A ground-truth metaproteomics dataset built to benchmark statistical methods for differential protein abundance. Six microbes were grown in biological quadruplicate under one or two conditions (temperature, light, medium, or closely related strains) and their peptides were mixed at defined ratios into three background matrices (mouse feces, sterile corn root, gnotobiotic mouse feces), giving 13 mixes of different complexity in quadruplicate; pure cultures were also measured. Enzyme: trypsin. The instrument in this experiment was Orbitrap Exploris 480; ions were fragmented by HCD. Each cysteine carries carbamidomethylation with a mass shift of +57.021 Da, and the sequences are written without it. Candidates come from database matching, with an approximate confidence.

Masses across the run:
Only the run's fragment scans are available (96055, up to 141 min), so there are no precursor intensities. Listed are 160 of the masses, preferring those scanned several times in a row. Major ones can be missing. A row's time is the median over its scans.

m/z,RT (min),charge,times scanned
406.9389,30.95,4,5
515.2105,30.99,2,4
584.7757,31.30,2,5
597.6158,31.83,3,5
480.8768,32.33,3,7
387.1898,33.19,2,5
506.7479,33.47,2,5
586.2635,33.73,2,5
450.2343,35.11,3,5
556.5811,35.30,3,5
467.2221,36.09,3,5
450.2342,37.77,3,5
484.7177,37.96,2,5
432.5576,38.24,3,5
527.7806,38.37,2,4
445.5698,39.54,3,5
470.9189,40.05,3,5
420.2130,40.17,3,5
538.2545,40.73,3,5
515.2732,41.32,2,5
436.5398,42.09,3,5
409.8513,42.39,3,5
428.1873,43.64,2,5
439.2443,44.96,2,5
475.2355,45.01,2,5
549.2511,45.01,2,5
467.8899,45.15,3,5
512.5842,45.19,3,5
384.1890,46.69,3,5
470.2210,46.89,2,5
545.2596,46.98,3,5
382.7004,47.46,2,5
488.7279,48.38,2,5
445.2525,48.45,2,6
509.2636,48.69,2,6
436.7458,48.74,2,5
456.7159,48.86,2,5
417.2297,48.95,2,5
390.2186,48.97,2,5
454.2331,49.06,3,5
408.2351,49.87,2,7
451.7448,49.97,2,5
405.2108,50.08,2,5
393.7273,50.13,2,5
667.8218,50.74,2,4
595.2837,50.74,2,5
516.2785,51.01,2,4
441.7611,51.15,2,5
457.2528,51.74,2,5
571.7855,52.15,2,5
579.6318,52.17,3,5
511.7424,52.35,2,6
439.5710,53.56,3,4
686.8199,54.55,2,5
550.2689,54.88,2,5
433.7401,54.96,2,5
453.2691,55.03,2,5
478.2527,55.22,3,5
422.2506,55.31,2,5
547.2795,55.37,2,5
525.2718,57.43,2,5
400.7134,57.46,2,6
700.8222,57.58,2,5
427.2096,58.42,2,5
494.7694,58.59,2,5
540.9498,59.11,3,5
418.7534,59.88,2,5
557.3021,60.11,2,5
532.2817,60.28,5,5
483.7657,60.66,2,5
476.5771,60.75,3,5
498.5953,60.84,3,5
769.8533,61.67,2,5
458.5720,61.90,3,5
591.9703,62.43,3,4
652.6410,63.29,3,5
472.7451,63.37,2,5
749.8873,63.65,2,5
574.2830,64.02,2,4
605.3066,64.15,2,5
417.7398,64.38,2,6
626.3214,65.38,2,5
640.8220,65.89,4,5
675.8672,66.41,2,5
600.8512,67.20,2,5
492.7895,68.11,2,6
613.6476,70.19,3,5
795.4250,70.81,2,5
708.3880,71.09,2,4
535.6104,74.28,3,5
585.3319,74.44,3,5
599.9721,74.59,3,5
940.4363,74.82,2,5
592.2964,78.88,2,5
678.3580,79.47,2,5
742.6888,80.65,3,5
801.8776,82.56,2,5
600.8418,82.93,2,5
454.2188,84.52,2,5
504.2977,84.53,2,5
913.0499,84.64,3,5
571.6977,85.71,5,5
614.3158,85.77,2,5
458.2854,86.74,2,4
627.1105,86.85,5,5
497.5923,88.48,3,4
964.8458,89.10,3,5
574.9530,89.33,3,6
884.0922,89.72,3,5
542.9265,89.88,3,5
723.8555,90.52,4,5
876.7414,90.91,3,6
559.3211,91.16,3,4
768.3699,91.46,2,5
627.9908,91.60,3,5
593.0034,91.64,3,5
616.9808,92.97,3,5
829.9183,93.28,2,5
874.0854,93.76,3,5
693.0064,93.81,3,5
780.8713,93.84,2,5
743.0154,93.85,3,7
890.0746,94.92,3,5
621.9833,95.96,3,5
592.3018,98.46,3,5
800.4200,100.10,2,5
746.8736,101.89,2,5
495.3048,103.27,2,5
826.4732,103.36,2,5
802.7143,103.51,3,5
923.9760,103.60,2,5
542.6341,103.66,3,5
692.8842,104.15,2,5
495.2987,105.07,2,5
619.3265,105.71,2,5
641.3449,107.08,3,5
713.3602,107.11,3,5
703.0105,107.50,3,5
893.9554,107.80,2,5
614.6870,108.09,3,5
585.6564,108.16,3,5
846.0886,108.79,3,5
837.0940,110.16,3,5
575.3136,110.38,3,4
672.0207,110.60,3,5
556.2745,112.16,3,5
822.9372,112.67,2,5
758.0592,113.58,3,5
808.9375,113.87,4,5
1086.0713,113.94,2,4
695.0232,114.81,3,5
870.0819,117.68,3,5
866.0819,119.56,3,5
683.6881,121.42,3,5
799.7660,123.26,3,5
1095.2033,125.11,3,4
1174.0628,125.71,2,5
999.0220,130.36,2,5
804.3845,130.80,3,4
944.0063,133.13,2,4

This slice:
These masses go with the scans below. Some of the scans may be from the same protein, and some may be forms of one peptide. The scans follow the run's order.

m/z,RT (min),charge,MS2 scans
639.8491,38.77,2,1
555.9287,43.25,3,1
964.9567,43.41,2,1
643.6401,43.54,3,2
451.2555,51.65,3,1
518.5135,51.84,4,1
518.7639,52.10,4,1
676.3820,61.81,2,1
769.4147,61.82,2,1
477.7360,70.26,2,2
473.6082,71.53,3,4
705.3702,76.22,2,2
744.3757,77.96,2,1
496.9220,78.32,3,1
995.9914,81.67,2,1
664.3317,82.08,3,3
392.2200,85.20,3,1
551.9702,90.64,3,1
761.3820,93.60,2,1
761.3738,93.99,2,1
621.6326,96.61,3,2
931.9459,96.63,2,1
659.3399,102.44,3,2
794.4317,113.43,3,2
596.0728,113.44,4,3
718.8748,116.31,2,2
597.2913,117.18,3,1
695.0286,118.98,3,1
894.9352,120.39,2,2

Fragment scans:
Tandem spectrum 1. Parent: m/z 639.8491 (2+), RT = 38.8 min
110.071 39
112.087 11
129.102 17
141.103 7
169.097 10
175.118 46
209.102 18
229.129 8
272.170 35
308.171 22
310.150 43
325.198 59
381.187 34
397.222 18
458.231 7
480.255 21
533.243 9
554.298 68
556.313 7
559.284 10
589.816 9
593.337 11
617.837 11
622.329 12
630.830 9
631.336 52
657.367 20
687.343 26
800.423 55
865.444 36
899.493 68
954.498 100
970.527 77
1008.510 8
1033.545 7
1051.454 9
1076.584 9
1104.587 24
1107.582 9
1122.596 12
Shortlist:
1. RASVGVASASFAR (85%)
2. other (15%)
Source protein: Guanylate cyclase domain-containing protein (CHLRE_10g431250v5, A0A2K3D9W4, Chlamydomonas reinhardtii)
Peak identities: 175.118 = y1 | 480.255 = y4 | 865.444 = y9 | 1122.596 = y12 | 1033.545 = b11 | 1104.587 = b12 | 229.129 = y2-NH3 | 397.222 = b4-NH3 | 1076.584 = a12 | 631.336 = precursor-NH3++ | 112.087 = R-NH3 immonium
Probable second peptide in the scan: TAHAVIQTGEPR, 2+, precursor 640.34. Ions: 272.170 = y2 | 310.150 = b3 | 381.187 = b4 | 559.284 = y5 | 593.337 = b6 | 687.343 = y6 | 800.423 = y7 | 899.493 = y8 | 970.527 = y9 | 1008.510 = b10

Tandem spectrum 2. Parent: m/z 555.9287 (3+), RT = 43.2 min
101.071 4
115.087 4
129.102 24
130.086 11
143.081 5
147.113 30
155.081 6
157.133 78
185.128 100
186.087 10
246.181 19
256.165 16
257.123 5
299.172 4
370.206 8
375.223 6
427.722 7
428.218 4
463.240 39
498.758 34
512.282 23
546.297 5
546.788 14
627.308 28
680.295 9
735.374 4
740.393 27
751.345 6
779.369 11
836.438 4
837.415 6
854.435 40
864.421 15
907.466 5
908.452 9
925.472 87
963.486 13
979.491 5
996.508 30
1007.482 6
Shortlist:
1. QAN[+0.9840]GGDEAKAQDYVAK (55%)
2. other (45%)
Source protein: Substrate-binding component of ABC transporter (pRL110374, Q1M612, Rhizobium johnstonii), if the peptide is right
Peak identities: 147.113 = y1 | 129.102 = y1-H2O | 130.086 = y1-NH3 | 751.345 = b15-H2O++ | 101.071 = a1

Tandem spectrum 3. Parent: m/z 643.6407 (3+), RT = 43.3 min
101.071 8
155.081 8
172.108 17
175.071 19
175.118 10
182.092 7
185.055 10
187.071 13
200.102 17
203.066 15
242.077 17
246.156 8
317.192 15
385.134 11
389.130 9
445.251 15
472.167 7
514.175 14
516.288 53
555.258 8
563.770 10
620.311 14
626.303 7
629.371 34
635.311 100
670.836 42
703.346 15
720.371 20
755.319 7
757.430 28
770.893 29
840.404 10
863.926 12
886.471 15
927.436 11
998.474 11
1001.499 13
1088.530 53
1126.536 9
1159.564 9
Shortlist:
1. DSGETVTIQASHGGSGAQAR (99%)
Source protein: Substrate-binding component of ABC transporter (pRL110374, Q1M612, Rhizobium johnstonii)
Peak identities: 175.118 = y1 | 246.156 = y2 | 445.251 = y4 | 703.346 = y8 | 840.404 = y9 | 927.436 = y10 | 998.474 = y11 | 1126.536 = y12 | 563.770 = y12++ | 620.311 = y13++ | 670.836 = y14++ | 720.371 = y15++ | 770.893 = y16++ | 863.926 = y18++ | 203.066 = b2 | 389.130 = b4 | 555.258 = y12-NH3++ | 185.055 = b2-H2O | 242.077 = b3-H2O | 472.167 = b5-H2O | 175.071 = a2 | 187.071 = internal GE | 101.071 = Q immonium
Probable second peptide in the scan: QASDEQIAQAAR, 2+, precursor 644.32. Ions: 200.102 = b2 | 317.192 = y3 | 516.288 = y5 | 629.371 = y6 | 757.430 = y7 | 886.471 = y8 | 1001.499 = y9 | 1088.530 = y10 | 1159.564 = y11

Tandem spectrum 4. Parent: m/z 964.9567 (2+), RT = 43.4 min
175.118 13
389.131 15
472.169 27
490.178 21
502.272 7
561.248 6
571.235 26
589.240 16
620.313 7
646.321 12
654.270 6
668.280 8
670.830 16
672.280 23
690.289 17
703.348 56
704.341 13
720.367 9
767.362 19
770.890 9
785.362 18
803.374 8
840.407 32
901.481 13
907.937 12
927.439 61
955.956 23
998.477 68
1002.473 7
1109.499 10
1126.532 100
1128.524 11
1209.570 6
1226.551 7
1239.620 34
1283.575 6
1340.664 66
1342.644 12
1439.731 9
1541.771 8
Same neutral mass as scan 3, at another charge and at about the same time. Shared peaks include that scan's y9, y10, y11, y12, y13++, y14++, y15++ and y16++.
Shortlist:
1. DSGETVTIQASHGGSGAQAR (99%)
Source protein: Substrate-binding component of ABC transporter (pRL110374, Q1M612, Rhizobium johnstonii)
Peak identities: 175.118 = y1 | 502.272 = y5 | 646.321 = y7 | 703.348 = y8 | 840.407 = y9 | 927.439 = y10 | 998.477 = y11 | 1126.532 = y12 | 1239.620 = y13 | 620.313 = y13++ | 1340.664 = y14 | 670.830 = y14++ | 1439.731 = y15 | 720.367 = y15++ | 770.890 = y16++ | 389.131 = b4 | 490.178 = b5 | 589.240 = b6 | 690.289 = b7 | 803.374 = b8 | 1002.473 = b10 | 1226.551 = b12 | 1283.575 = b13 | 1109.499 = y12-NH3 | 472.169 = b5-H2O | 571.235 = b6-H2O | 672.280 = b7-H2O | 785.362 = b8-H2O | 561.248 = a6 | 955.956 = precursor-H2O++

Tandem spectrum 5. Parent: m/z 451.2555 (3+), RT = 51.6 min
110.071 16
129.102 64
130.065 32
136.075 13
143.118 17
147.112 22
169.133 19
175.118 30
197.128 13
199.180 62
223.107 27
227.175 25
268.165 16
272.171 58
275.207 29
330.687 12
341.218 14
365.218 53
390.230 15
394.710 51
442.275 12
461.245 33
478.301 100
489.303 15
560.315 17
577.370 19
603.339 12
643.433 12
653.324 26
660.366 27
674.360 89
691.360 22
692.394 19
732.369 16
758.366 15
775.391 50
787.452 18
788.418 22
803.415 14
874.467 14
Shortlist:
1. PPVAIVDGNVDKK (99%)
Source protein: Substrate-binding component of ABC transporter (pRL110374, Q1M612, Rhizobium johnstonii)
Peak identities: 147.112 = y1 | 275.207 = y2 | 390.230 = y3 | 489.303 = y4 | 603.339 = y5 | 660.366 = y6 | 330.687 = y6++ | 775.391 = y7 | 874.467 = y8 | 365.218 = b4 | 478.301 = b5 | 577.370 = b6 | 692.394 = b7 | 129.102 = y1-H2O | 758.366 = y7-NH3 | 268.165 = internal PVA

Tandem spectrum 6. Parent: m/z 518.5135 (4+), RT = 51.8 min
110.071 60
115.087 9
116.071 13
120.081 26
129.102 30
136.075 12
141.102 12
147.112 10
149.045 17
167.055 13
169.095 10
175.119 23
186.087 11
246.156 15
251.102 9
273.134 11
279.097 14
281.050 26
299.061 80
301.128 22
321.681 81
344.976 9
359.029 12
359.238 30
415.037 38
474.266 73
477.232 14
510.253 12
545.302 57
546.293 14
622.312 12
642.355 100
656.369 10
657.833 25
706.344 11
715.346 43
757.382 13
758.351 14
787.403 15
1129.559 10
Shortlist:
1. HYYRPTKPEAADPADIAR (99%)
Source protein: Substrate-binding component of ABC transporter (pRL110374, Q1M612, Rhizobium johnstonii)
Peak identities: 175.119 = y1 | 246.156 = y2 | 359.238 = y3 | 474.266 = y4 | 545.302 = y5 | 642.355 = y6 | 321.681 = y6++ | 757.382 = y7 | 301.128 = b2 | 622.312 = b10++ | 657.833 = b11++ | 715.346 = b12++ | 477.232 = b12+++ | 706.344 = b12-H2O++ | 273.134 = a2 | 141.102 = internal PA-CO | 169.095 = internal PA | 110.071 = H immonium | 136.075 = Y immonium

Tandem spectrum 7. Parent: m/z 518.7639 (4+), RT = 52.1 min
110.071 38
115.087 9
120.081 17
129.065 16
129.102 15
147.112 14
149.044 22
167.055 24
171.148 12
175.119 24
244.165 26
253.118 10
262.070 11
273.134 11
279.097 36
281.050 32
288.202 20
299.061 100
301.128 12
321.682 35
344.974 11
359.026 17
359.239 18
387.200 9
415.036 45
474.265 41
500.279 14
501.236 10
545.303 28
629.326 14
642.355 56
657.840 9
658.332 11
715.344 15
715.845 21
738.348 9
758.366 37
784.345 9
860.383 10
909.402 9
Shortlist:
1. HYYRPTKPEAADPADIAR as its M+1 isotope (90%)
Source protein: Substrate-binding component of ABC transporter (pRL110374, Q1M612, Rhizobium johnstonii)
Peak identities: 175.119 = y1 | 359.239 = y3 | 474.265 = y4 | 545.303 = y5 | 642.355 = y6 | 321.682 = y6++ | 301.128 = b2 | 715.344 = b12++ | 273.134 = a2 | 110.071 = H immonium | 715.845 = b12++ iso1

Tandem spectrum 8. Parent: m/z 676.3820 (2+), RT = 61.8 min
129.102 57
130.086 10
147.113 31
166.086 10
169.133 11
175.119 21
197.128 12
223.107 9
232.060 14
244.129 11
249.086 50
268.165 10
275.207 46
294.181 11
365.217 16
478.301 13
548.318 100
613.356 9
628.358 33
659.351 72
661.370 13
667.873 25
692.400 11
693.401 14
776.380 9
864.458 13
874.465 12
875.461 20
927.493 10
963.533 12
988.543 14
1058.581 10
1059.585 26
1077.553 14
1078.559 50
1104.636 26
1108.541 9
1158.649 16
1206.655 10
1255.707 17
Same neutral mass as scan 5, in a different charge state, but 10 min later. Recurring here: that scan's b4, b5, b7, y1, y2 and y8.
Shortlist:
1. PPVAIVDGNVDKK (99%)
Source protein: Substrate-binding component of ABC transporter (pRL110374, Q1M612, Rhizobium johnstonii)
Peak identities: 147.113 = y1 | 275.207 = y2 | 874.465 = y8 | 1058.581 = y10 | 294.181 = b3 | 365.217 = b4 | 478.301 = b5 | 692.400 = b7 | 1077.553 = b11 | 129.102 = y1-H2O | 130.086 = y1-NH3 | 667.873 = precursor-NH3++ | 268.165 = internal PVA

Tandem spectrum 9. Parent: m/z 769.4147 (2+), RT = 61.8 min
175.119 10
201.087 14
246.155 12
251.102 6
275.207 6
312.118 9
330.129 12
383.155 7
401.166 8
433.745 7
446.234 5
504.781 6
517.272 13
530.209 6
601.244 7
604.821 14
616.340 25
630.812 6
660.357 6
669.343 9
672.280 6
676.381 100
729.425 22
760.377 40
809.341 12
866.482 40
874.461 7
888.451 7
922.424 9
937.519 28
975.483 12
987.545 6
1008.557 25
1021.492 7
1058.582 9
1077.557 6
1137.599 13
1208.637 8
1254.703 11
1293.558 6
Relative to scan 8, this peptide measures about 186.07 Da heavier. Shared peaks include that scan's y2, y8 and y10.
Shortlist:
1. ADPPVAIVDGNVDKK (99%)
Source protein: Substrate-binding component of ABC transporter (pRL110374, Q1M612, Rhizobium johnstonii)
Peak identities: 275.207 = y2 | 874.461 = y8 | 987.545 = y9 | 1058.582 = y10 | 1254.703 = y12 | 676.381 = y13++
Probable second peptide in the scan: EAEAEAAHIVAAAER, 2+, precursor 769.38. Ions: 175.119 = y1 | 201.087 = b2 | 330.129 = b3 | 401.166 = b4 | 446.234 = y4 | 517.272 = y5 | 530.209 = b5 | 601.244 = b6 | 616.340 = y6 | 672.280 = b7 | 729.425 = y7 | 809.341 = b8 | 866.482 = y8 | 922.424 = b9 | 937.519 = y9 | 1008.557 = y10 | 1021.492 = b10 | 1137.599 = y11 | 1208.637 = y12

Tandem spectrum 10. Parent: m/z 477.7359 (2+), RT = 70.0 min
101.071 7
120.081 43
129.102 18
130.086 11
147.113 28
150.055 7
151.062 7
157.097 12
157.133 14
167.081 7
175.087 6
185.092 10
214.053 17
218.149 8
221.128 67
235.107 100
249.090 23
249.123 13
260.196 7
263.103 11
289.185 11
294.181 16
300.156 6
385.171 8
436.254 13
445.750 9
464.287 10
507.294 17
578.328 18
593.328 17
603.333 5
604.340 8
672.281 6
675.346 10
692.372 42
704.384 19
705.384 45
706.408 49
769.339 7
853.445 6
Shortlist:
1. DFNAAFAAK (99%)
Source protein: Substrate-binding component of ABC transporter (pRL110374, Q1M612, Rhizobium johnstonii)
Peak identities: 147.113 = y1 | 218.149 = y2 | 289.185 = y3 | 436.254 = y4 | 507.294 = y5 | 578.328 = y6 | 692.372 = y7 | 263.103 = b2 | 129.102 = y1-H2O | 130.086 = y1-NH3 | 675.346 = y7-NH3 | 235.107 = a2 | 120.081 = F immonium
Probable second peptide in the scan: TM[+15.9949]IEGIFK, 2+, precursor 477.75. Ions: 249.090 = b2 | 294.181 = y2 | 464.287 = y4 | 593.328 = y5 | 706.408 = y6 | 853.445 = y7

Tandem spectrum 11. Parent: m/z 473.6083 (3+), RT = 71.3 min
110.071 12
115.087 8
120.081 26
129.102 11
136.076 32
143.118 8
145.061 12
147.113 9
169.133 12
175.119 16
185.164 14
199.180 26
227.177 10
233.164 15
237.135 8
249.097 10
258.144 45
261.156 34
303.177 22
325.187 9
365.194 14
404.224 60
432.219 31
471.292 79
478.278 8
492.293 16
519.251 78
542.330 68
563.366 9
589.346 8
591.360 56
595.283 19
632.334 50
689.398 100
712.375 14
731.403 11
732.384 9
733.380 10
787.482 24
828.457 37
Shortlist:
1. LLQHVPVLDTGAR (99%)
Source protein: Substrate-binding component of ABC transporter (pRL110374, Q1M612, Rhizobium johnstonii)
Peak identities: 175.119 = y1 | 303.177 = y3 | 404.224 = y4 | 519.251 = y5 | 632.334 = y6 | 731.403 = y7 | 828.457 = y8 | 227.177 = b2 | 492.293 = b4 | 591.360 = b5 | 787.482 = b7 | 199.180 = a2 | 563.366 = a5 | 237.135 = internal HV | 365.194 = internal QHV | 478.278 = internal LQHV | 110.071 = H immonium
Probable second peptide in the scan: SGLFAPINK, 2+, precursor 473.77. Ions: 145.061 = b2 | 147.113 = y1 | 258.144 = b3 | 261.156 = y2 | 471.292 = y4 | 542.330 = y5 | 689.398 = y6

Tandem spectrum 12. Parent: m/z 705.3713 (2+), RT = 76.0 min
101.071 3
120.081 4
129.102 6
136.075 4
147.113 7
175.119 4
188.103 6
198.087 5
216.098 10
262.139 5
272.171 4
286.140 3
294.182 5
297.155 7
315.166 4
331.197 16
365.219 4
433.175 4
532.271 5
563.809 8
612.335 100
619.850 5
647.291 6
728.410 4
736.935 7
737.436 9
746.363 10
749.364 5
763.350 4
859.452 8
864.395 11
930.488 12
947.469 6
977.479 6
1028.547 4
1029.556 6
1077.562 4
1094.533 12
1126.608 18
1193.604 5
Compared with scan 9, this peptide measures about 128.09 Da lighter. Shifted by that mass, divided by the ion's charge: that scan's y8 to 746.363 (y7 here), y9 to 859.452 (y8 here), y10 to 930.488 (y9 here), y12 to 1126.608 (y11 here), y13++ to 612.335 (y12++ here).
Shortlist:
1. ADPPVAIVDGNVDK (99%)
Source protein: Substrate-binding component of ABC transporter (pRL110374, Q1M612, Rhizobium johnstonii)
Peak identities: 147.113 = y1 | 262.139 = y2 | 532.271 = y5 | 746.363 = y7 | 859.452 = y8 | 930.488 = y9 | 1029.556 = y10 | 1126.608 = y11 | 563.809 = y11++ | 612.335 = y12++ | 129.102 = y1-H2O | 294.182 = internal PPV | 365.219 = internal PPVA
Probable second peptide in the scan: NTVFDSDVTVPSK, 2+, precursor 704.85. Ions: 216.098 = b2 | 315.166 = b3 | 331.197 = y3 | 947.469 = y9 | 1094.533 = y10 | 1193.604 = y11

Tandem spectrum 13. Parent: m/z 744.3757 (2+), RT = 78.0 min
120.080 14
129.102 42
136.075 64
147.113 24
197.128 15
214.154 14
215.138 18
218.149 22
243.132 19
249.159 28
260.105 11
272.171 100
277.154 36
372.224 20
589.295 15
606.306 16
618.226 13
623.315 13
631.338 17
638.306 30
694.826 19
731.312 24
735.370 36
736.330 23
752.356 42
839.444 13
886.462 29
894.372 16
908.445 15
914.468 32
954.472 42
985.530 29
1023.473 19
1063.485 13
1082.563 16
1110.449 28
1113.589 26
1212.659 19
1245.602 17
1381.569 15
Shortlist:
1. ELYKDFNAAFAAK (99%)
Source protein: Substrate-binding component of ABC transporter (pRL110374, Q1M612, Rhizobium johnstonii)
Peak identities: 147.113 = y1 | 218.149 = y2 | 839.444 = y8 | 954.472 = y9 | 1082.563 = y10 | 1245.602 = y11 | 623.315 = y11++ | 243.132 = b2 | 129.102 = y1-H2O | 215.138 = a2 | 735.370 = precursor-H2O++ | 120.080 = F immonium | 136.075 = Y immonium
Probable second peptide in the scan: ADRCDIYTDVDGVYTTDPR, 3+, precursor 744.67. Ions: 272.171 = y2 | 589.295 = y5 | 618.226 = b5 | 731.312 = b6 | 752.356 = y6 | 894.372 = b7 | 908.445 = y8 | 1023.473 = y9 | 1110.449 = b9 | 1381.569 = b12

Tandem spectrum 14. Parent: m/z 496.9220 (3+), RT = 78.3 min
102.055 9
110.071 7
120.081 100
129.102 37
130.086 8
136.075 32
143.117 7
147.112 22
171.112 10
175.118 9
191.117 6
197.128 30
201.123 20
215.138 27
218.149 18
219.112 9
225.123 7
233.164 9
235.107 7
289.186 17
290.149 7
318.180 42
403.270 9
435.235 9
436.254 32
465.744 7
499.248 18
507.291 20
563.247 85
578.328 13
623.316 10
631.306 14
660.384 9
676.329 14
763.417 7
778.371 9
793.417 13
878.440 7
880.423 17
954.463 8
Shortlist:
1. ELYKDFNAAFAAK as its M+1 isotope (99%)
Source protein: Substrate-binding component of ABC transporter (pRL110374, Q1M612, Rhizobium johnstonii)
Peak identities: 147.112 = y1 | 218.149 = y2 | 289.186 = y3 | 436.254 = y4 | 507.291 = y5 | 578.328 = y6 | 954.463 = y9 | 623.316 = y11++ | 129.102 = y1-H2O | 130.086 = y1-NH3 | 201.123 = y2-NH3 | 225.123 = b2-H2O | 631.306 = b5-H2O | 778.371 = b6-H2O | 102.055 = a1 | 215.138 = a2 | 191.117 = internal AF-CO | 219.112 = internal AF | 290.149 = internal AAF | 120.081 = F immonium | 136.075 = Y immonium

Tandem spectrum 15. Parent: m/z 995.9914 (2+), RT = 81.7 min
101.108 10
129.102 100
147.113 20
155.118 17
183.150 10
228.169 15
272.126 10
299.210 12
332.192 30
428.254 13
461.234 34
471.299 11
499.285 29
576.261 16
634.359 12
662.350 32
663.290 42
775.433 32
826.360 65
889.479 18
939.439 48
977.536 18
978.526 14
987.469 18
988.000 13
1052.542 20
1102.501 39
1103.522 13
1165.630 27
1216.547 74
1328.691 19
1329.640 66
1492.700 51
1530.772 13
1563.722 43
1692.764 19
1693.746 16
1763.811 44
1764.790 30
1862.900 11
Shortlist:
1. KVAEAYLNYLYSDEGQK (99%)
Source protein: Substrate-binding component of ABC transporter (pRL110374, Q1M612, Rhizobium johnstonii)
Peak identities: 147.113 = y1 | 332.192 = y3 | 461.234 = y4 | 576.261 = y5 | 663.290 = y6 | 826.360 = y7 | 939.439 = y8 | 1102.501 = y9 | 1216.547 = y10 | 1329.640 = y11 | 1492.700 = y12 | 1563.722 = y13 | 1692.764 = y14 | 1763.811 = y15 | 1862.900 = y16 | 228.169 = b2 | 299.210 = b3 | 428.254 = b4 | 499.285 = b5 | 662.350 = b6 | 775.433 = b7 | 889.479 = b8 | 1052.542 = b9 | 1165.630 = b10 | 1328.691 = b11 | 1530.772 = b13 | 129.102 = y1-H2O | 101.108 = a1 | 634.359 = a6 | 987.469 = precursor-NH3++ | 272.126 = internal AEA

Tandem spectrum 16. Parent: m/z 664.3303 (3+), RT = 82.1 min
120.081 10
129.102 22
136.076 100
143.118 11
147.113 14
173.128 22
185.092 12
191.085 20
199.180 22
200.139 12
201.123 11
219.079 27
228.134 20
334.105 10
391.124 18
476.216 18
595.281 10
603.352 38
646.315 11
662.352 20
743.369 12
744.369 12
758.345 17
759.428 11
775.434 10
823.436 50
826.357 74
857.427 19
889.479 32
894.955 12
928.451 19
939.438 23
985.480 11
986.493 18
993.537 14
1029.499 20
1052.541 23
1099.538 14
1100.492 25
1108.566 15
The same neutral mass as scan 15, in a different charge state and at about the same time. Shared peaks include scan 15's b6, b7, b8, b9, y1, y7 and y8.
Shortlist:
1. KVAEAYLNYLYSDEGQK (90%)
Source protein: Substrate-binding component of ABC transporter (pRL110374, Q1M612, Rhizobium johnstonii)
Peak identities: 147.113 = y1 | 826.357 = y7 | 939.438 = y8 | 662.352 = b6 | 775.434 = b7 | 889.479 = b8 | 1052.541 = b9 | 129.102 = y1-H2O | 136.076 = Y immonium
Probable second peptide in the scan: SPLTAVYGYAER, 2+, precursor 663.84. Ions: 185.092 = b2 | 595.281 = y5 | 758.345 = y6 | 928.451 = y8 | 1029.499 = y9

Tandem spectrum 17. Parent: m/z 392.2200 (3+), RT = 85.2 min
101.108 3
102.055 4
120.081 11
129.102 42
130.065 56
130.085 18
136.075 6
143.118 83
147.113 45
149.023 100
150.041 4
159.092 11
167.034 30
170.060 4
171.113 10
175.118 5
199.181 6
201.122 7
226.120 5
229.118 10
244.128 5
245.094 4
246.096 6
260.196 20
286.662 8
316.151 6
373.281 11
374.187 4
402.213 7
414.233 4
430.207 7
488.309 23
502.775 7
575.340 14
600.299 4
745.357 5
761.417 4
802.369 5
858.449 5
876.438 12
Shortlist:
1. GIKDWSDLIK (99%)
Source protein: Substrate-binding component of ABC transporter (pRL110374, Q1M612, Rhizobium johnstonii)
Peak identities: 147.113 = y1 | 260.196 = y2 | 373.281 = y3 | 488.309 = y4 | 575.340 = y5 | 761.417 = y6 | 876.438 = y7 | 502.775 = y8++ | 171.113 = b2 | 414.233 = b4 | 802.369 = b7 | 129.102 = y1-H2O | 130.085 = y1-NH3 | 858.449 = y7-H2O | 430.207 = y7-NH3++ | 143.118 = a2 | 201.122 = internal DL-CO | 229.118 = internal DL | 244.128 = internal KD | 316.151 = internal SDL | 101.108 = K immonium | 159.092 = W immonium

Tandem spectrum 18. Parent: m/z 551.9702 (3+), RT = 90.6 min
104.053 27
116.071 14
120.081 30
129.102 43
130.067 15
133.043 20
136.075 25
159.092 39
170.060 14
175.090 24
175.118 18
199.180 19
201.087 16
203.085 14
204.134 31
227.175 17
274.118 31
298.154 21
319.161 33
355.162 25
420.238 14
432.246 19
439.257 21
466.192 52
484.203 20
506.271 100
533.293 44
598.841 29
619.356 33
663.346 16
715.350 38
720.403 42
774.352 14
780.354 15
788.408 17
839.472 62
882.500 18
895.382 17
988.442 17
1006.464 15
Shortlist:
1. MASVLAELPDNIRPK (60%)
2. other (40%)
Source protein: O-antigen ligase (lpsD, Q1M8M0, Rhizobium johnstonii), if the peptide is right
Peak identities: 839.472 = y7 | 420.238 = y7++ | 203.085 = b2 | 129.102 = y1-H2O | 175.090 = a2 | 104.053 = M immonium
Probable second peptide in the scan: WKDIIRPSSLLDSCTIDGK, 4+, precursor 551.79. Ions: 204.134 = y2 | 319.161 = y3 | 432.246 = y4 | 533.293 = y5 | 780.354 = y7 | 895.382 = y8

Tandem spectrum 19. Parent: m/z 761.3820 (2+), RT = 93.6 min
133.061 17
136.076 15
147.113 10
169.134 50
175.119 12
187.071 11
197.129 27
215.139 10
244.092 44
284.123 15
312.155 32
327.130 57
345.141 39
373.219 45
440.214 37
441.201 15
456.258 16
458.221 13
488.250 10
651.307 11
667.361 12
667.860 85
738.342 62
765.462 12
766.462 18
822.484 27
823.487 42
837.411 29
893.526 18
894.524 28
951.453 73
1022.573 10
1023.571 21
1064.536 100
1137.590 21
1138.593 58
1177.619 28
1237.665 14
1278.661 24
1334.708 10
Shortlist:
1. DQTILNVSYDPTR (70%)
2. DQTLLNVSYDPTR (25%)
These differ only by I and L, which have the same mass.
Source protein: Substrate-binding component of ABC transporter (pRL110374, Q1M612, Rhizobium johnstonii)
Peak identities under the best match: 175.119 = y1 | 373.219 = y3 | 488.250 = y4 | 651.307 = y5 | 738.342 = y6 | 837.411 = y7 | 951.453 = y8 | 1064.536 = y9 | 1177.619 = y10 | 1278.661 = y11 | 244.092 = b2 | 345.141 = b3 | 458.221 = b4 | 327.130 = b3-H2O | 440.214 = b4-H2O | 441.201 = b4-NH3 | 197.129 = internal TI-H2O | 215.139 = internal TI | 136.076 = Y immonium

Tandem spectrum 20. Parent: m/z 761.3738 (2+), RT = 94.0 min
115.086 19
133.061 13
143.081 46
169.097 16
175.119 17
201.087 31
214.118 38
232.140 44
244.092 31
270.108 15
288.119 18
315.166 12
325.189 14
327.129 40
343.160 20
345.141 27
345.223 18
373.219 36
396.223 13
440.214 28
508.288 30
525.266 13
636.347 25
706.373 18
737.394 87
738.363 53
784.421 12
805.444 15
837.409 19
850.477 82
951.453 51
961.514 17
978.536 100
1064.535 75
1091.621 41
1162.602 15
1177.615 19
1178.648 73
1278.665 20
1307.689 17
Shortlist:
1. DQTILNVSYDPTR (65%)
2. DQTLLNVSYDPTR (25%)
These differ only by I and L, which have the same mass.
Source protein: Substrate-binding component of ABC transporter (pRL110374, Q1M612, Rhizobium johnstonii)
Peak identities under the best match: 175.119 = y1 | 373.219 = y3 | 837.409 = y7 | 951.453 = y8 | 1064.535 = y9 | 1177.615 = y10 | 1278.665 = y11 | 244.092 = b2 | 345.141 = b3 | 784.421 = b7 | 327.129 = b3-H2O | 440.214 = b4-H2O

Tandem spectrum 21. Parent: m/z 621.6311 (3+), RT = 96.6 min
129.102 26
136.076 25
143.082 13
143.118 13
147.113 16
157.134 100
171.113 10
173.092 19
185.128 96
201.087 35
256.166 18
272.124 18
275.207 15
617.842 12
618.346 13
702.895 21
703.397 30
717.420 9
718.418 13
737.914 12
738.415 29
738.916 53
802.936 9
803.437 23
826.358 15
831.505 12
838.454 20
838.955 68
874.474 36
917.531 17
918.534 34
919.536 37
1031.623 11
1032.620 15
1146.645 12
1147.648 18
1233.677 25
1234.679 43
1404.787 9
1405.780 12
Against scan 15, the neutral mass is about 128.10 Da lighter. Recurring here: scan 15's y1 and y7. Moved by the same mass: scan 15's b3 to 171.113 (b2 here).
Shortlist:
1. VAEAYLNYLYSDEGQK (60%)
2. other (40%)
Source protein: Substrate-binding component of ABC transporter (pRL110374, Q1M612, Rhizobium johnstonii), if the peptide is right
Peak identities: 147.113 = y1 | 826.358 = y7 | 171.113 = b2 | 129.102 = y1-H2O | 143.118 = a2 | 136.076 = Y immonium

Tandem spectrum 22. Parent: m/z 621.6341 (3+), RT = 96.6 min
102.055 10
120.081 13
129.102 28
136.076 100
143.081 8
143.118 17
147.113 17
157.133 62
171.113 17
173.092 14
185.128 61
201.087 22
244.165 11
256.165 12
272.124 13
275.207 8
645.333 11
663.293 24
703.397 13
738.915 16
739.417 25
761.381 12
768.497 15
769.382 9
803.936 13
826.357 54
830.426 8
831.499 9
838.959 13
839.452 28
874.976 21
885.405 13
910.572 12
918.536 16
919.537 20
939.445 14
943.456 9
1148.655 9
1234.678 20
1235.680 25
Relative to scan 15, the neutral mass is about 128.09 Da lighter. The peaks in common include that scan's y1, y6, y7 and y8. Shifted by that mass: that scan's b8 to 761.381 (b7 here).
Shortlist:
1. VAEAYLNYLYSDEGQK (90%)
Source protein: Substrate-binding component of ABC transporter (pRL110374, Q1M612, Rhizobium johnstonii)
Peak identities: 147.113 = y1 | 663.293 = y6 | 826.357 = y7 | 939.445 = y8 | 171.113 = b2 | 761.381 = b7 | 129.102 = y1-H2O | 143.118 = a2 | 272.124 = internal AEA | 102.055 = E immonium | 136.076 = Y immonium

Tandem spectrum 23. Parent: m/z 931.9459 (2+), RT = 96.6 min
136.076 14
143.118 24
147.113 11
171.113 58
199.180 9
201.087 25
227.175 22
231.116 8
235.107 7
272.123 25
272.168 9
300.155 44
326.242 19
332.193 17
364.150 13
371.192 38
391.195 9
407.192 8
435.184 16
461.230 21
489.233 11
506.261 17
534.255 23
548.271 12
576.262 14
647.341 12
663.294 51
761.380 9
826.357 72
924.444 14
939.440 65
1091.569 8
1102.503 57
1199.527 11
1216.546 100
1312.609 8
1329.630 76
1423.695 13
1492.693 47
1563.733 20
The same neutral mass as scan 22, in a different charge state and at about the same time. Shared peaks include scan 22's b2, b7, y1, y6, y7 and y8.
Shortlist:
1. VAEAYLNYLYSDEGQK (99%)
Source protein: Substrate-binding component of ABC transporter (pRL110374, Q1M612, Rhizobium johnstonii)
Peak identities: 147.113 = y1 | 332.193 = y3 | 461.230 = y4 | 576.262 = y5 | 663.294 = y6 | 826.357 = y7 | 939.440 = y8 | 1102.503 = y9 | 1216.546 = y10 | 1329.630 = y11 | 1492.693 = y12 | 1563.733 = y13 | 171.113 = b2 | 300.155 = b3 | 371.192 = b4 | 534.255 = b5 | 647.341 = b6 | 761.380 = b7 | 924.444 = b8 | 1199.527 = y10-NH3 | 1312.609 = y11-NH3 | 143.118 = a2 | 506.261 = a5 | 201.087 = internal AE | 235.107 = internal AY | 272.123 = internal AEA | 364.150 = internal EAY | 391.195 = internal YLN | 435.184 = internal AEAY | 136.076 = Y immonium

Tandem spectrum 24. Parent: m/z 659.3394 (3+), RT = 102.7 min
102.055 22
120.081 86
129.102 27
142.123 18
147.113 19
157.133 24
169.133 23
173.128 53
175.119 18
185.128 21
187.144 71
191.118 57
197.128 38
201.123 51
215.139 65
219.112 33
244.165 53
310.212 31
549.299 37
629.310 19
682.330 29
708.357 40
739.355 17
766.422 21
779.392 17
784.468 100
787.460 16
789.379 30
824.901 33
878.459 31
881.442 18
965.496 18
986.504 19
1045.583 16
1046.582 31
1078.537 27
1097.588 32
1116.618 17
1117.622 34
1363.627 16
Shortlist:
1. LTLATIDDFGGWKDAQPK (90%)
Source protein: Substrate-binding component of ABC transporter (pRL110374, Q1M612, Rhizobium johnstonii)
Peak identities: 147.113 = y1 | 244.165 = y2 | 986.504 = y9 | 1363.627 = y12 | 789.379 = y14++ | 824.901 = y15++ | 881.442 = y16++ | 215.139 = b2 | 129.102 = y1-H2O | 197.128 = b2-H2O | 310.212 = b3-H2O | 187.144 = a2 | 120.081 = F immonium

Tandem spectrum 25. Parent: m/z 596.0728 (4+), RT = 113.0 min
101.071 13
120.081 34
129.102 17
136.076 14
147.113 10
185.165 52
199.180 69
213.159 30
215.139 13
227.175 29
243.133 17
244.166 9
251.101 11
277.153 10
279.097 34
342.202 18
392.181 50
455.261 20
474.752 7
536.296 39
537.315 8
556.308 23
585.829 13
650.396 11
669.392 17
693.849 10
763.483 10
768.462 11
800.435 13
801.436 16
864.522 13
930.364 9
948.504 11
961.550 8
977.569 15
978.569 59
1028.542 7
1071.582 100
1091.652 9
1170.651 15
Shortlist:
1. GIKDWSDLIKDDVQVITPNPK (90%)
Source protein: Substrate-binding component of ABC transporter (pRL110374, Q1M612, Rhizobium johnstonii)
Peak identities: 147.113 = y1 | 244.166 = y2 | 455.261 = y4 | 556.308 = y5 | 669.392 = y6 | 768.462 = y7 | 1028.542 = b9 | 693.849 = b12++ | 129.102 = y1-H2O | 978.569 = y9-NH3 | 342.202 = internal DLI | 101.071 = Q immonium

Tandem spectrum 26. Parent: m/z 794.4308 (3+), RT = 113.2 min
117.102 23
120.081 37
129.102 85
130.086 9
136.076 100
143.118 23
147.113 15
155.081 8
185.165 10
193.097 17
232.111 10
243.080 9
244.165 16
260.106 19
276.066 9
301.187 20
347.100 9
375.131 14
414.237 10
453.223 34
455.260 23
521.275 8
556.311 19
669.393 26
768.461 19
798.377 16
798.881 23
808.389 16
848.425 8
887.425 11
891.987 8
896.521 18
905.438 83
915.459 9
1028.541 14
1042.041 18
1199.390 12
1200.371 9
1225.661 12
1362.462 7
The same neutral mass as scan 25, in a different charge state and at about the same time. Shared peaks include scan 25's b9, y1, y2, y4, y5, y6 and y7.
Shortlist:
1. GIKDWSDLIKDDVQVITPNPK (99%)
Source protein: Substrate-binding component of ABC transporter (pRL110374, Q1M612, Rhizobium johnstonii)
Peak identities: 147.113 = y1 | 244.165 = y2 | 455.260 = y4 | 556.311 = y5 | 669.393 = y6 | 768.461 = y7 | 896.521 = y8 | 1042.041 = y18++ | 414.237 = b4 | 915.459 = b8 | 1028.541 = b9 | 129.102 = y1-H2O | 130.086 = y1-NH3 | 848.425 = b15-NH3++ | 143.118 = a2

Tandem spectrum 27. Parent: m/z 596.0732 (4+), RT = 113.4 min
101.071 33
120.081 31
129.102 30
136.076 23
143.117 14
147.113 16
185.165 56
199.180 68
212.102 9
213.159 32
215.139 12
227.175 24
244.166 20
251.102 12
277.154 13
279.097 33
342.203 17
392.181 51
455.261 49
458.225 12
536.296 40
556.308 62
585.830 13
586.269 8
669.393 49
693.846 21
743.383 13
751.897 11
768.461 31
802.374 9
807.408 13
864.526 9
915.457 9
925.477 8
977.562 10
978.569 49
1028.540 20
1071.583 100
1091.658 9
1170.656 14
Same precursor as scan 25 and at about the same time. The peaks in common include that scan's b9, b12++, y1, y2, y4, y5, y6 and y7.
Shortlist:
1. GIKDWSDLIKDDVQVITPNPK (99%)
Source protein: Substrate-binding component of ABC transporter (pRL110374, Q1M612, Rhizobium johnstonii)
Peak identities: 147.113 = y1 | 244.166 = y2 | 455.261 = y4 | 556.308 = y5 | 669.393 = y6 | 768.461 = y7 | 802.374 = b7 | 915.457 = b8 | 1028.540 = b9 | 693.846 = b12++ | 743.383 = b13++ | 807.408 = b14++ | 129.102 = y1-H2O | 978.569 = y9-NH3 | 143.117 = a2 | 342.203 = internal DLI | 458.225 = internal KDDV | 101.071 = Q immonium

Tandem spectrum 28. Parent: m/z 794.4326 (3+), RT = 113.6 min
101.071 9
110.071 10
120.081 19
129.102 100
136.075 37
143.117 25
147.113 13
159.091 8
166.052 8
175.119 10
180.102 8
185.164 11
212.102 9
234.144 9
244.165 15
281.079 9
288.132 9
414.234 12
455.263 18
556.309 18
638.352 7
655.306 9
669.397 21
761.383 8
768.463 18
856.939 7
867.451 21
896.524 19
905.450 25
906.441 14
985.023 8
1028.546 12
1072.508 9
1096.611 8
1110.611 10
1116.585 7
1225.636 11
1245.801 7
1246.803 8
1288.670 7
Same precursor as scan 26 and at about the same time. Shared peaks include that scan's b9, y1, y2, y4, y5, y6, y7 and y8.
Shortlist:
1. GIKDWSDLIKDDVQVITPNPK (99%)
Source protein: Substrate-binding component of ABC transporter (pRL110374, Q1M612, Rhizobium johnstonii)
Peak identities: 147.113 = y1 | 244.165 = y2 | 455.263 = y4 | 556.309 = y5 | 669.397 = y6 | 768.463 = y7 | 896.524 = y8 | 1110.611 = y10 | 1225.636 = y11 | 414.234 = b4 | 1028.546 = b9 | 856.939 = b15++ | 129.102 = y1-H2O | 143.117 = a2 | 101.071 = Q immonium | 159.091 = W immonium

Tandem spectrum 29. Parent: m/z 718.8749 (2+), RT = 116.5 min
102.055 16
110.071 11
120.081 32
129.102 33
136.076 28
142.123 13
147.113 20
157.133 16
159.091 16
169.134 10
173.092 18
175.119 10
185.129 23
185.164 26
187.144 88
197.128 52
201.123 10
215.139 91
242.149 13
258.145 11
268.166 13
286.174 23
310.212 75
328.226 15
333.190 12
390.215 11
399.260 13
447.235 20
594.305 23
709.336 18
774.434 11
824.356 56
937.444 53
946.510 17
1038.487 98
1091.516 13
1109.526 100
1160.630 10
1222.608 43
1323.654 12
Relative to scan 24, the neutral mass is about 539.26 Da lighter. The peaks in common include that scan's b2 and y1. Moved by the same mass: scan 24's y9 to 447.235 (y4 here), y12 to 824.356 (y7 here).
Shortlist:
1. LTLATIDDFGGWK (99%)
Source protein: Substrate-binding component of ABC transporter (pRL110374, Q1M612, Rhizobium johnstonii)
Peak identities: 147.113 = y1 | 333.190 = y2 | 390.215 = y3 | 447.235 = y4 | 594.305 = y5 | 709.336 = y6 | 824.356 = y7 | 937.444 = y8 | 1038.487 = y9 | 1109.526 = y10 | 1222.608 = y11 | 1323.654 = y12 | 215.139 = b2 | 328.226 = b3 | 399.260 = b4 | 129.102 = y1-H2O | 1091.516 = y10-H2O | 197.128 = b2-H2O | 310.212 = b3-H2O | 187.144 = a2 | 157.133 = internal LA-CO | 173.092 = internal AT | 185.129 = internal LA | 268.166 = internal TLA-H2O | 286.174 = internal TLA | 120.081 = F immonium | 159.091 = W immonium

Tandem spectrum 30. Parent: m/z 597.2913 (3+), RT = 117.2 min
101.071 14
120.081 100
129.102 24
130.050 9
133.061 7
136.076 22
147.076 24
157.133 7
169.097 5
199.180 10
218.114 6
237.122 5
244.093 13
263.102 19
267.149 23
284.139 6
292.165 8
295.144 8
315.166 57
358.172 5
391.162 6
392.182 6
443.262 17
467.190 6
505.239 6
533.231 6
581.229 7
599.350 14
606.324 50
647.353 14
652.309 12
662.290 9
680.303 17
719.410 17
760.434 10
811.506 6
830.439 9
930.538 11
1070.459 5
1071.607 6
Shortlist:
1. FFGDGGVFDQIYKPAQ as its M+1 isotope (99%)
Source protein: Substrate-binding component of ABC transporter (pRL110374, Q1M612, Rhizobium johnstonii)
Peak identities: 147.076 = y1 | 218.114 = y2 | 315.166 = y3 | 443.262 = y4 | 606.324 = y5 | 719.410 = y6 | 295.144 = b2 | 467.190 = b4 | 581.229 = b6 | 680.303 = b7 | 1070.459 = b10 | 130.050 = y1-NH3 | 830.439 = y7-NH3 | 662.290 = b7-H2O | 267.149 = a2 | 652.309 = a7 | 169.097 = internal PA | 244.093 = internal DQ | 263.102 = internal FD | 292.165 = internal YK | 391.162 = internal FDQ | 101.071 = Q immonium | 120.081 = F immonium | 136.076 = Y immonium

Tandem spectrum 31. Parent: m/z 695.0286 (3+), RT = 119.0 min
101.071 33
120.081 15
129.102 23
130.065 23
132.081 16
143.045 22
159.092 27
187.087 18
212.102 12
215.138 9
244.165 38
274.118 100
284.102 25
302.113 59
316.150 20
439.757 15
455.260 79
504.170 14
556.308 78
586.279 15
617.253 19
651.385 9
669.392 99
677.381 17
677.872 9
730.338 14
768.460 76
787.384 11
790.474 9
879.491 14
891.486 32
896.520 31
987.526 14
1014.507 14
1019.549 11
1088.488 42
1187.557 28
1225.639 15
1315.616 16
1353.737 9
Relative to scan 25, this peptide measures about 298.20 Da lighter. The peaks in common include that scan's y2, y4, y5, y6 and y7. Shifted by that mass: that scan's b9 to 730.338 (b6 here).
Shortlist:
1. DWSDLIKDDVQVITPNPK (99%)
Source protein: Substrate-binding component of ABC transporter (pRL110374, Q1M612, Rhizobium johnstonii)
Peak identities: 244.165 = y2 | 455.260 = y4 | 556.308 = y5 | 669.392 = y6 | 768.460 = y7 | 896.520 = y8 | 1225.639 = y11 | 1353.737 = y12 | 891.486 = y16++ | 302.113 = b2 | 504.170 = b4 | 617.253 = b5 | 730.338 = b6 | 1088.488 = b9 | 1187.557 = b10 | 1315.616 = b11 | 129.102 = y1-H2O | 651.385 = y6-H2O | 879.491 = y8-NH3 | 439.757 = y8-H2O++ | 284.102 = b2-H2O | 274.118 = a2 | 212.102 = internal PN | 215.138 = internal IT | 316.150 = internal SDL | 101.071 = Q immonium | 159.092 = W immonium

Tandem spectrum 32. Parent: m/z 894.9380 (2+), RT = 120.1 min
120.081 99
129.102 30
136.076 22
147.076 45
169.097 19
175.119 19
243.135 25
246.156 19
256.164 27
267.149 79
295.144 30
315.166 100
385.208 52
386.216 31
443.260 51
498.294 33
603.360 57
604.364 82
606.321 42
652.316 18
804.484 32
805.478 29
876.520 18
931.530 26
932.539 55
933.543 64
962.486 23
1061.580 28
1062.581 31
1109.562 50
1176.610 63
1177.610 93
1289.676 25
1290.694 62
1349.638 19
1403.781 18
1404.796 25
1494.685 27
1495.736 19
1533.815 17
Shortlist:
1. FFGDGGVFDQIYKPAQ (90%)
Source protein: Substrate-binding component of ABC transporter (pRL110374, Q1M612, Rhizobium johnstonii)
Peak identities: 147.076 = y1 | 315.166 = y3 | 443.260 = y4 | 606.321 = y5 | 962.486 = y8 | 1109.562 = y9 | 295.144 = b2 | 267.149 = a2 | 120.081 = F immonium | 136.076 = Y immonium

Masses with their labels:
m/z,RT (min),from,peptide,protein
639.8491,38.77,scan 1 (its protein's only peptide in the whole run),RASVGVASASFAR,Guanylate cyclase domain-containing protein (A0A2K3D9W4) (rests on one peptide)
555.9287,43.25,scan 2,QAN[+0.9840]GGDEAKAQDYVAK (uncertain),"Substrate-binding component of ABC transporter (Q1M612), if the peptide is right"
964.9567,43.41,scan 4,DSGETVTIQASHGGSGAQAR,Substrate-binding component of ABC transporter (Q1M612)
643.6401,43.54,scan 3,DSGETVTIQASHGGSGAQAR,Substrate-binding component of ABC transporter (Q1M612)
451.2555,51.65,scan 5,PPVAIVDGNVDKK,Substrate-binding component of ABC transporter (Q1M612)
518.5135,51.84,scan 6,HYYRPTKPEAADPADIAR,Substrate-binding component of ABC transporter (Q1M612)
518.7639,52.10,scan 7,HYYRPTKPEAADPADIAR as its M+1 isotope,Substrate-binding component of ABC transporter (Q1M612)
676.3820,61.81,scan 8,PPVAIVDGNVDKK,Substrate-binding component of ABC transporter (Q1M612)
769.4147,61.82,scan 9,ADPPVAIVDGNVDKK,Substrate-binding component of ABC transporter (Q1M612)
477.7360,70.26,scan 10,DFNAAFAAK,Substrate-binding component of ABC transporter (Q1M612)
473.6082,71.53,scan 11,LLQHVPVLDTGAR,Substrate-binding component of ABC transporter (Q1M612)
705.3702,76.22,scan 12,ADPPVAIVDGNVDK,Substrate-binding component of ABC transporter (Q1M612)
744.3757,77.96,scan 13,ELYKDFNAAFAAK,Substrate-binding component of ABC transporter (Q1M612)
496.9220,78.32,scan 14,ELYKDFNAAFAAK as its M+1 isotope,Substrate-binding component of ABC transporter (Q1M612)
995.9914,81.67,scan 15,KVAEAYLNYLYSDEGQK,Substrate-binding component of ABC transporter (Q1M612)
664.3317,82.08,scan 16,KVAEAYLNYLYSDEGQK,Substrate-binding component of ABC transporter (Q1M612)
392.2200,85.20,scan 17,GIKDWSDLIK,Substrate-binding component of ABC transporter (Q1M612)
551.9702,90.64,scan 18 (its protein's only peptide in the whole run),MASVLAELPDNIRPK (uncertain),"lpsD, if the peptide is right (rests on one peptide)"
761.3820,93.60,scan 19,DQTILNVSYDPTR (I or L uncertain),Substrate-binding component of ABC transporter (Q1M612)
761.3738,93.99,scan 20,DQTILNVSYDPTR (I or L uncertain),Substrate-binding component of ABC transporter (Q1M612)
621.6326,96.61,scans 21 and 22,VAEAYLNYLYSDEGQK,Substrate-binding component of ABC transporter (Q1M612)
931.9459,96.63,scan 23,VAEAYLNYLYSDEGQK,Substrate-binding component of ABC transporter (Q1M612)
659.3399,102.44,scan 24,LTLATIDDFGGWKDAQPK,Substrate-binding component of ABC transporter (Q1M612)
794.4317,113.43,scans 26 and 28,GIKDWSDLIKDDVQVITPNPK,Substrate-binding component of ABC transporter (Q1M612)
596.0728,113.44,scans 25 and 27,GIKDWSDLIKDDVQVITPNPK,Substrate-binding component of ABC transporter (Q1M612)
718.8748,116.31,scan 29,LTLATIDDFGGWK,Substrate-binding component of ABC transporter (Q1M612)
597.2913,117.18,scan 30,FFGDGGVFDQIYKPAQ as its M+1 isotope,Substrate-binding component of ABC transporter (Q1M612)
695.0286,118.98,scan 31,DWSDLIKDDVQVITPNPK,Substrate-binding component of ABC transporter (Q1M612)
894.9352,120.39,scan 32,FFGDGGVFDQIYKPAQ,Substrate-binding component of ABC transporter (Q1M612)

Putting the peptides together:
- Scans 3, 4, 5, 6, 7, 8, 9, 10, 11, 12, 13, 14, 15, 16, 17, 19, 20, 22, 23, 24, 25, 26, 27, 28, 29, 30, 31 and 32: 17 peptides of Substrate-binding component of ABC transporter (pRL110374, Q1M612, Rhizobium johnstonii). These scans cover residues 30-55, 59-78, 137-157, 191-203, 248-262, 266-282, 287-304 and 308-341 of its 341 residues. Scans 2 and 21 may belong here too.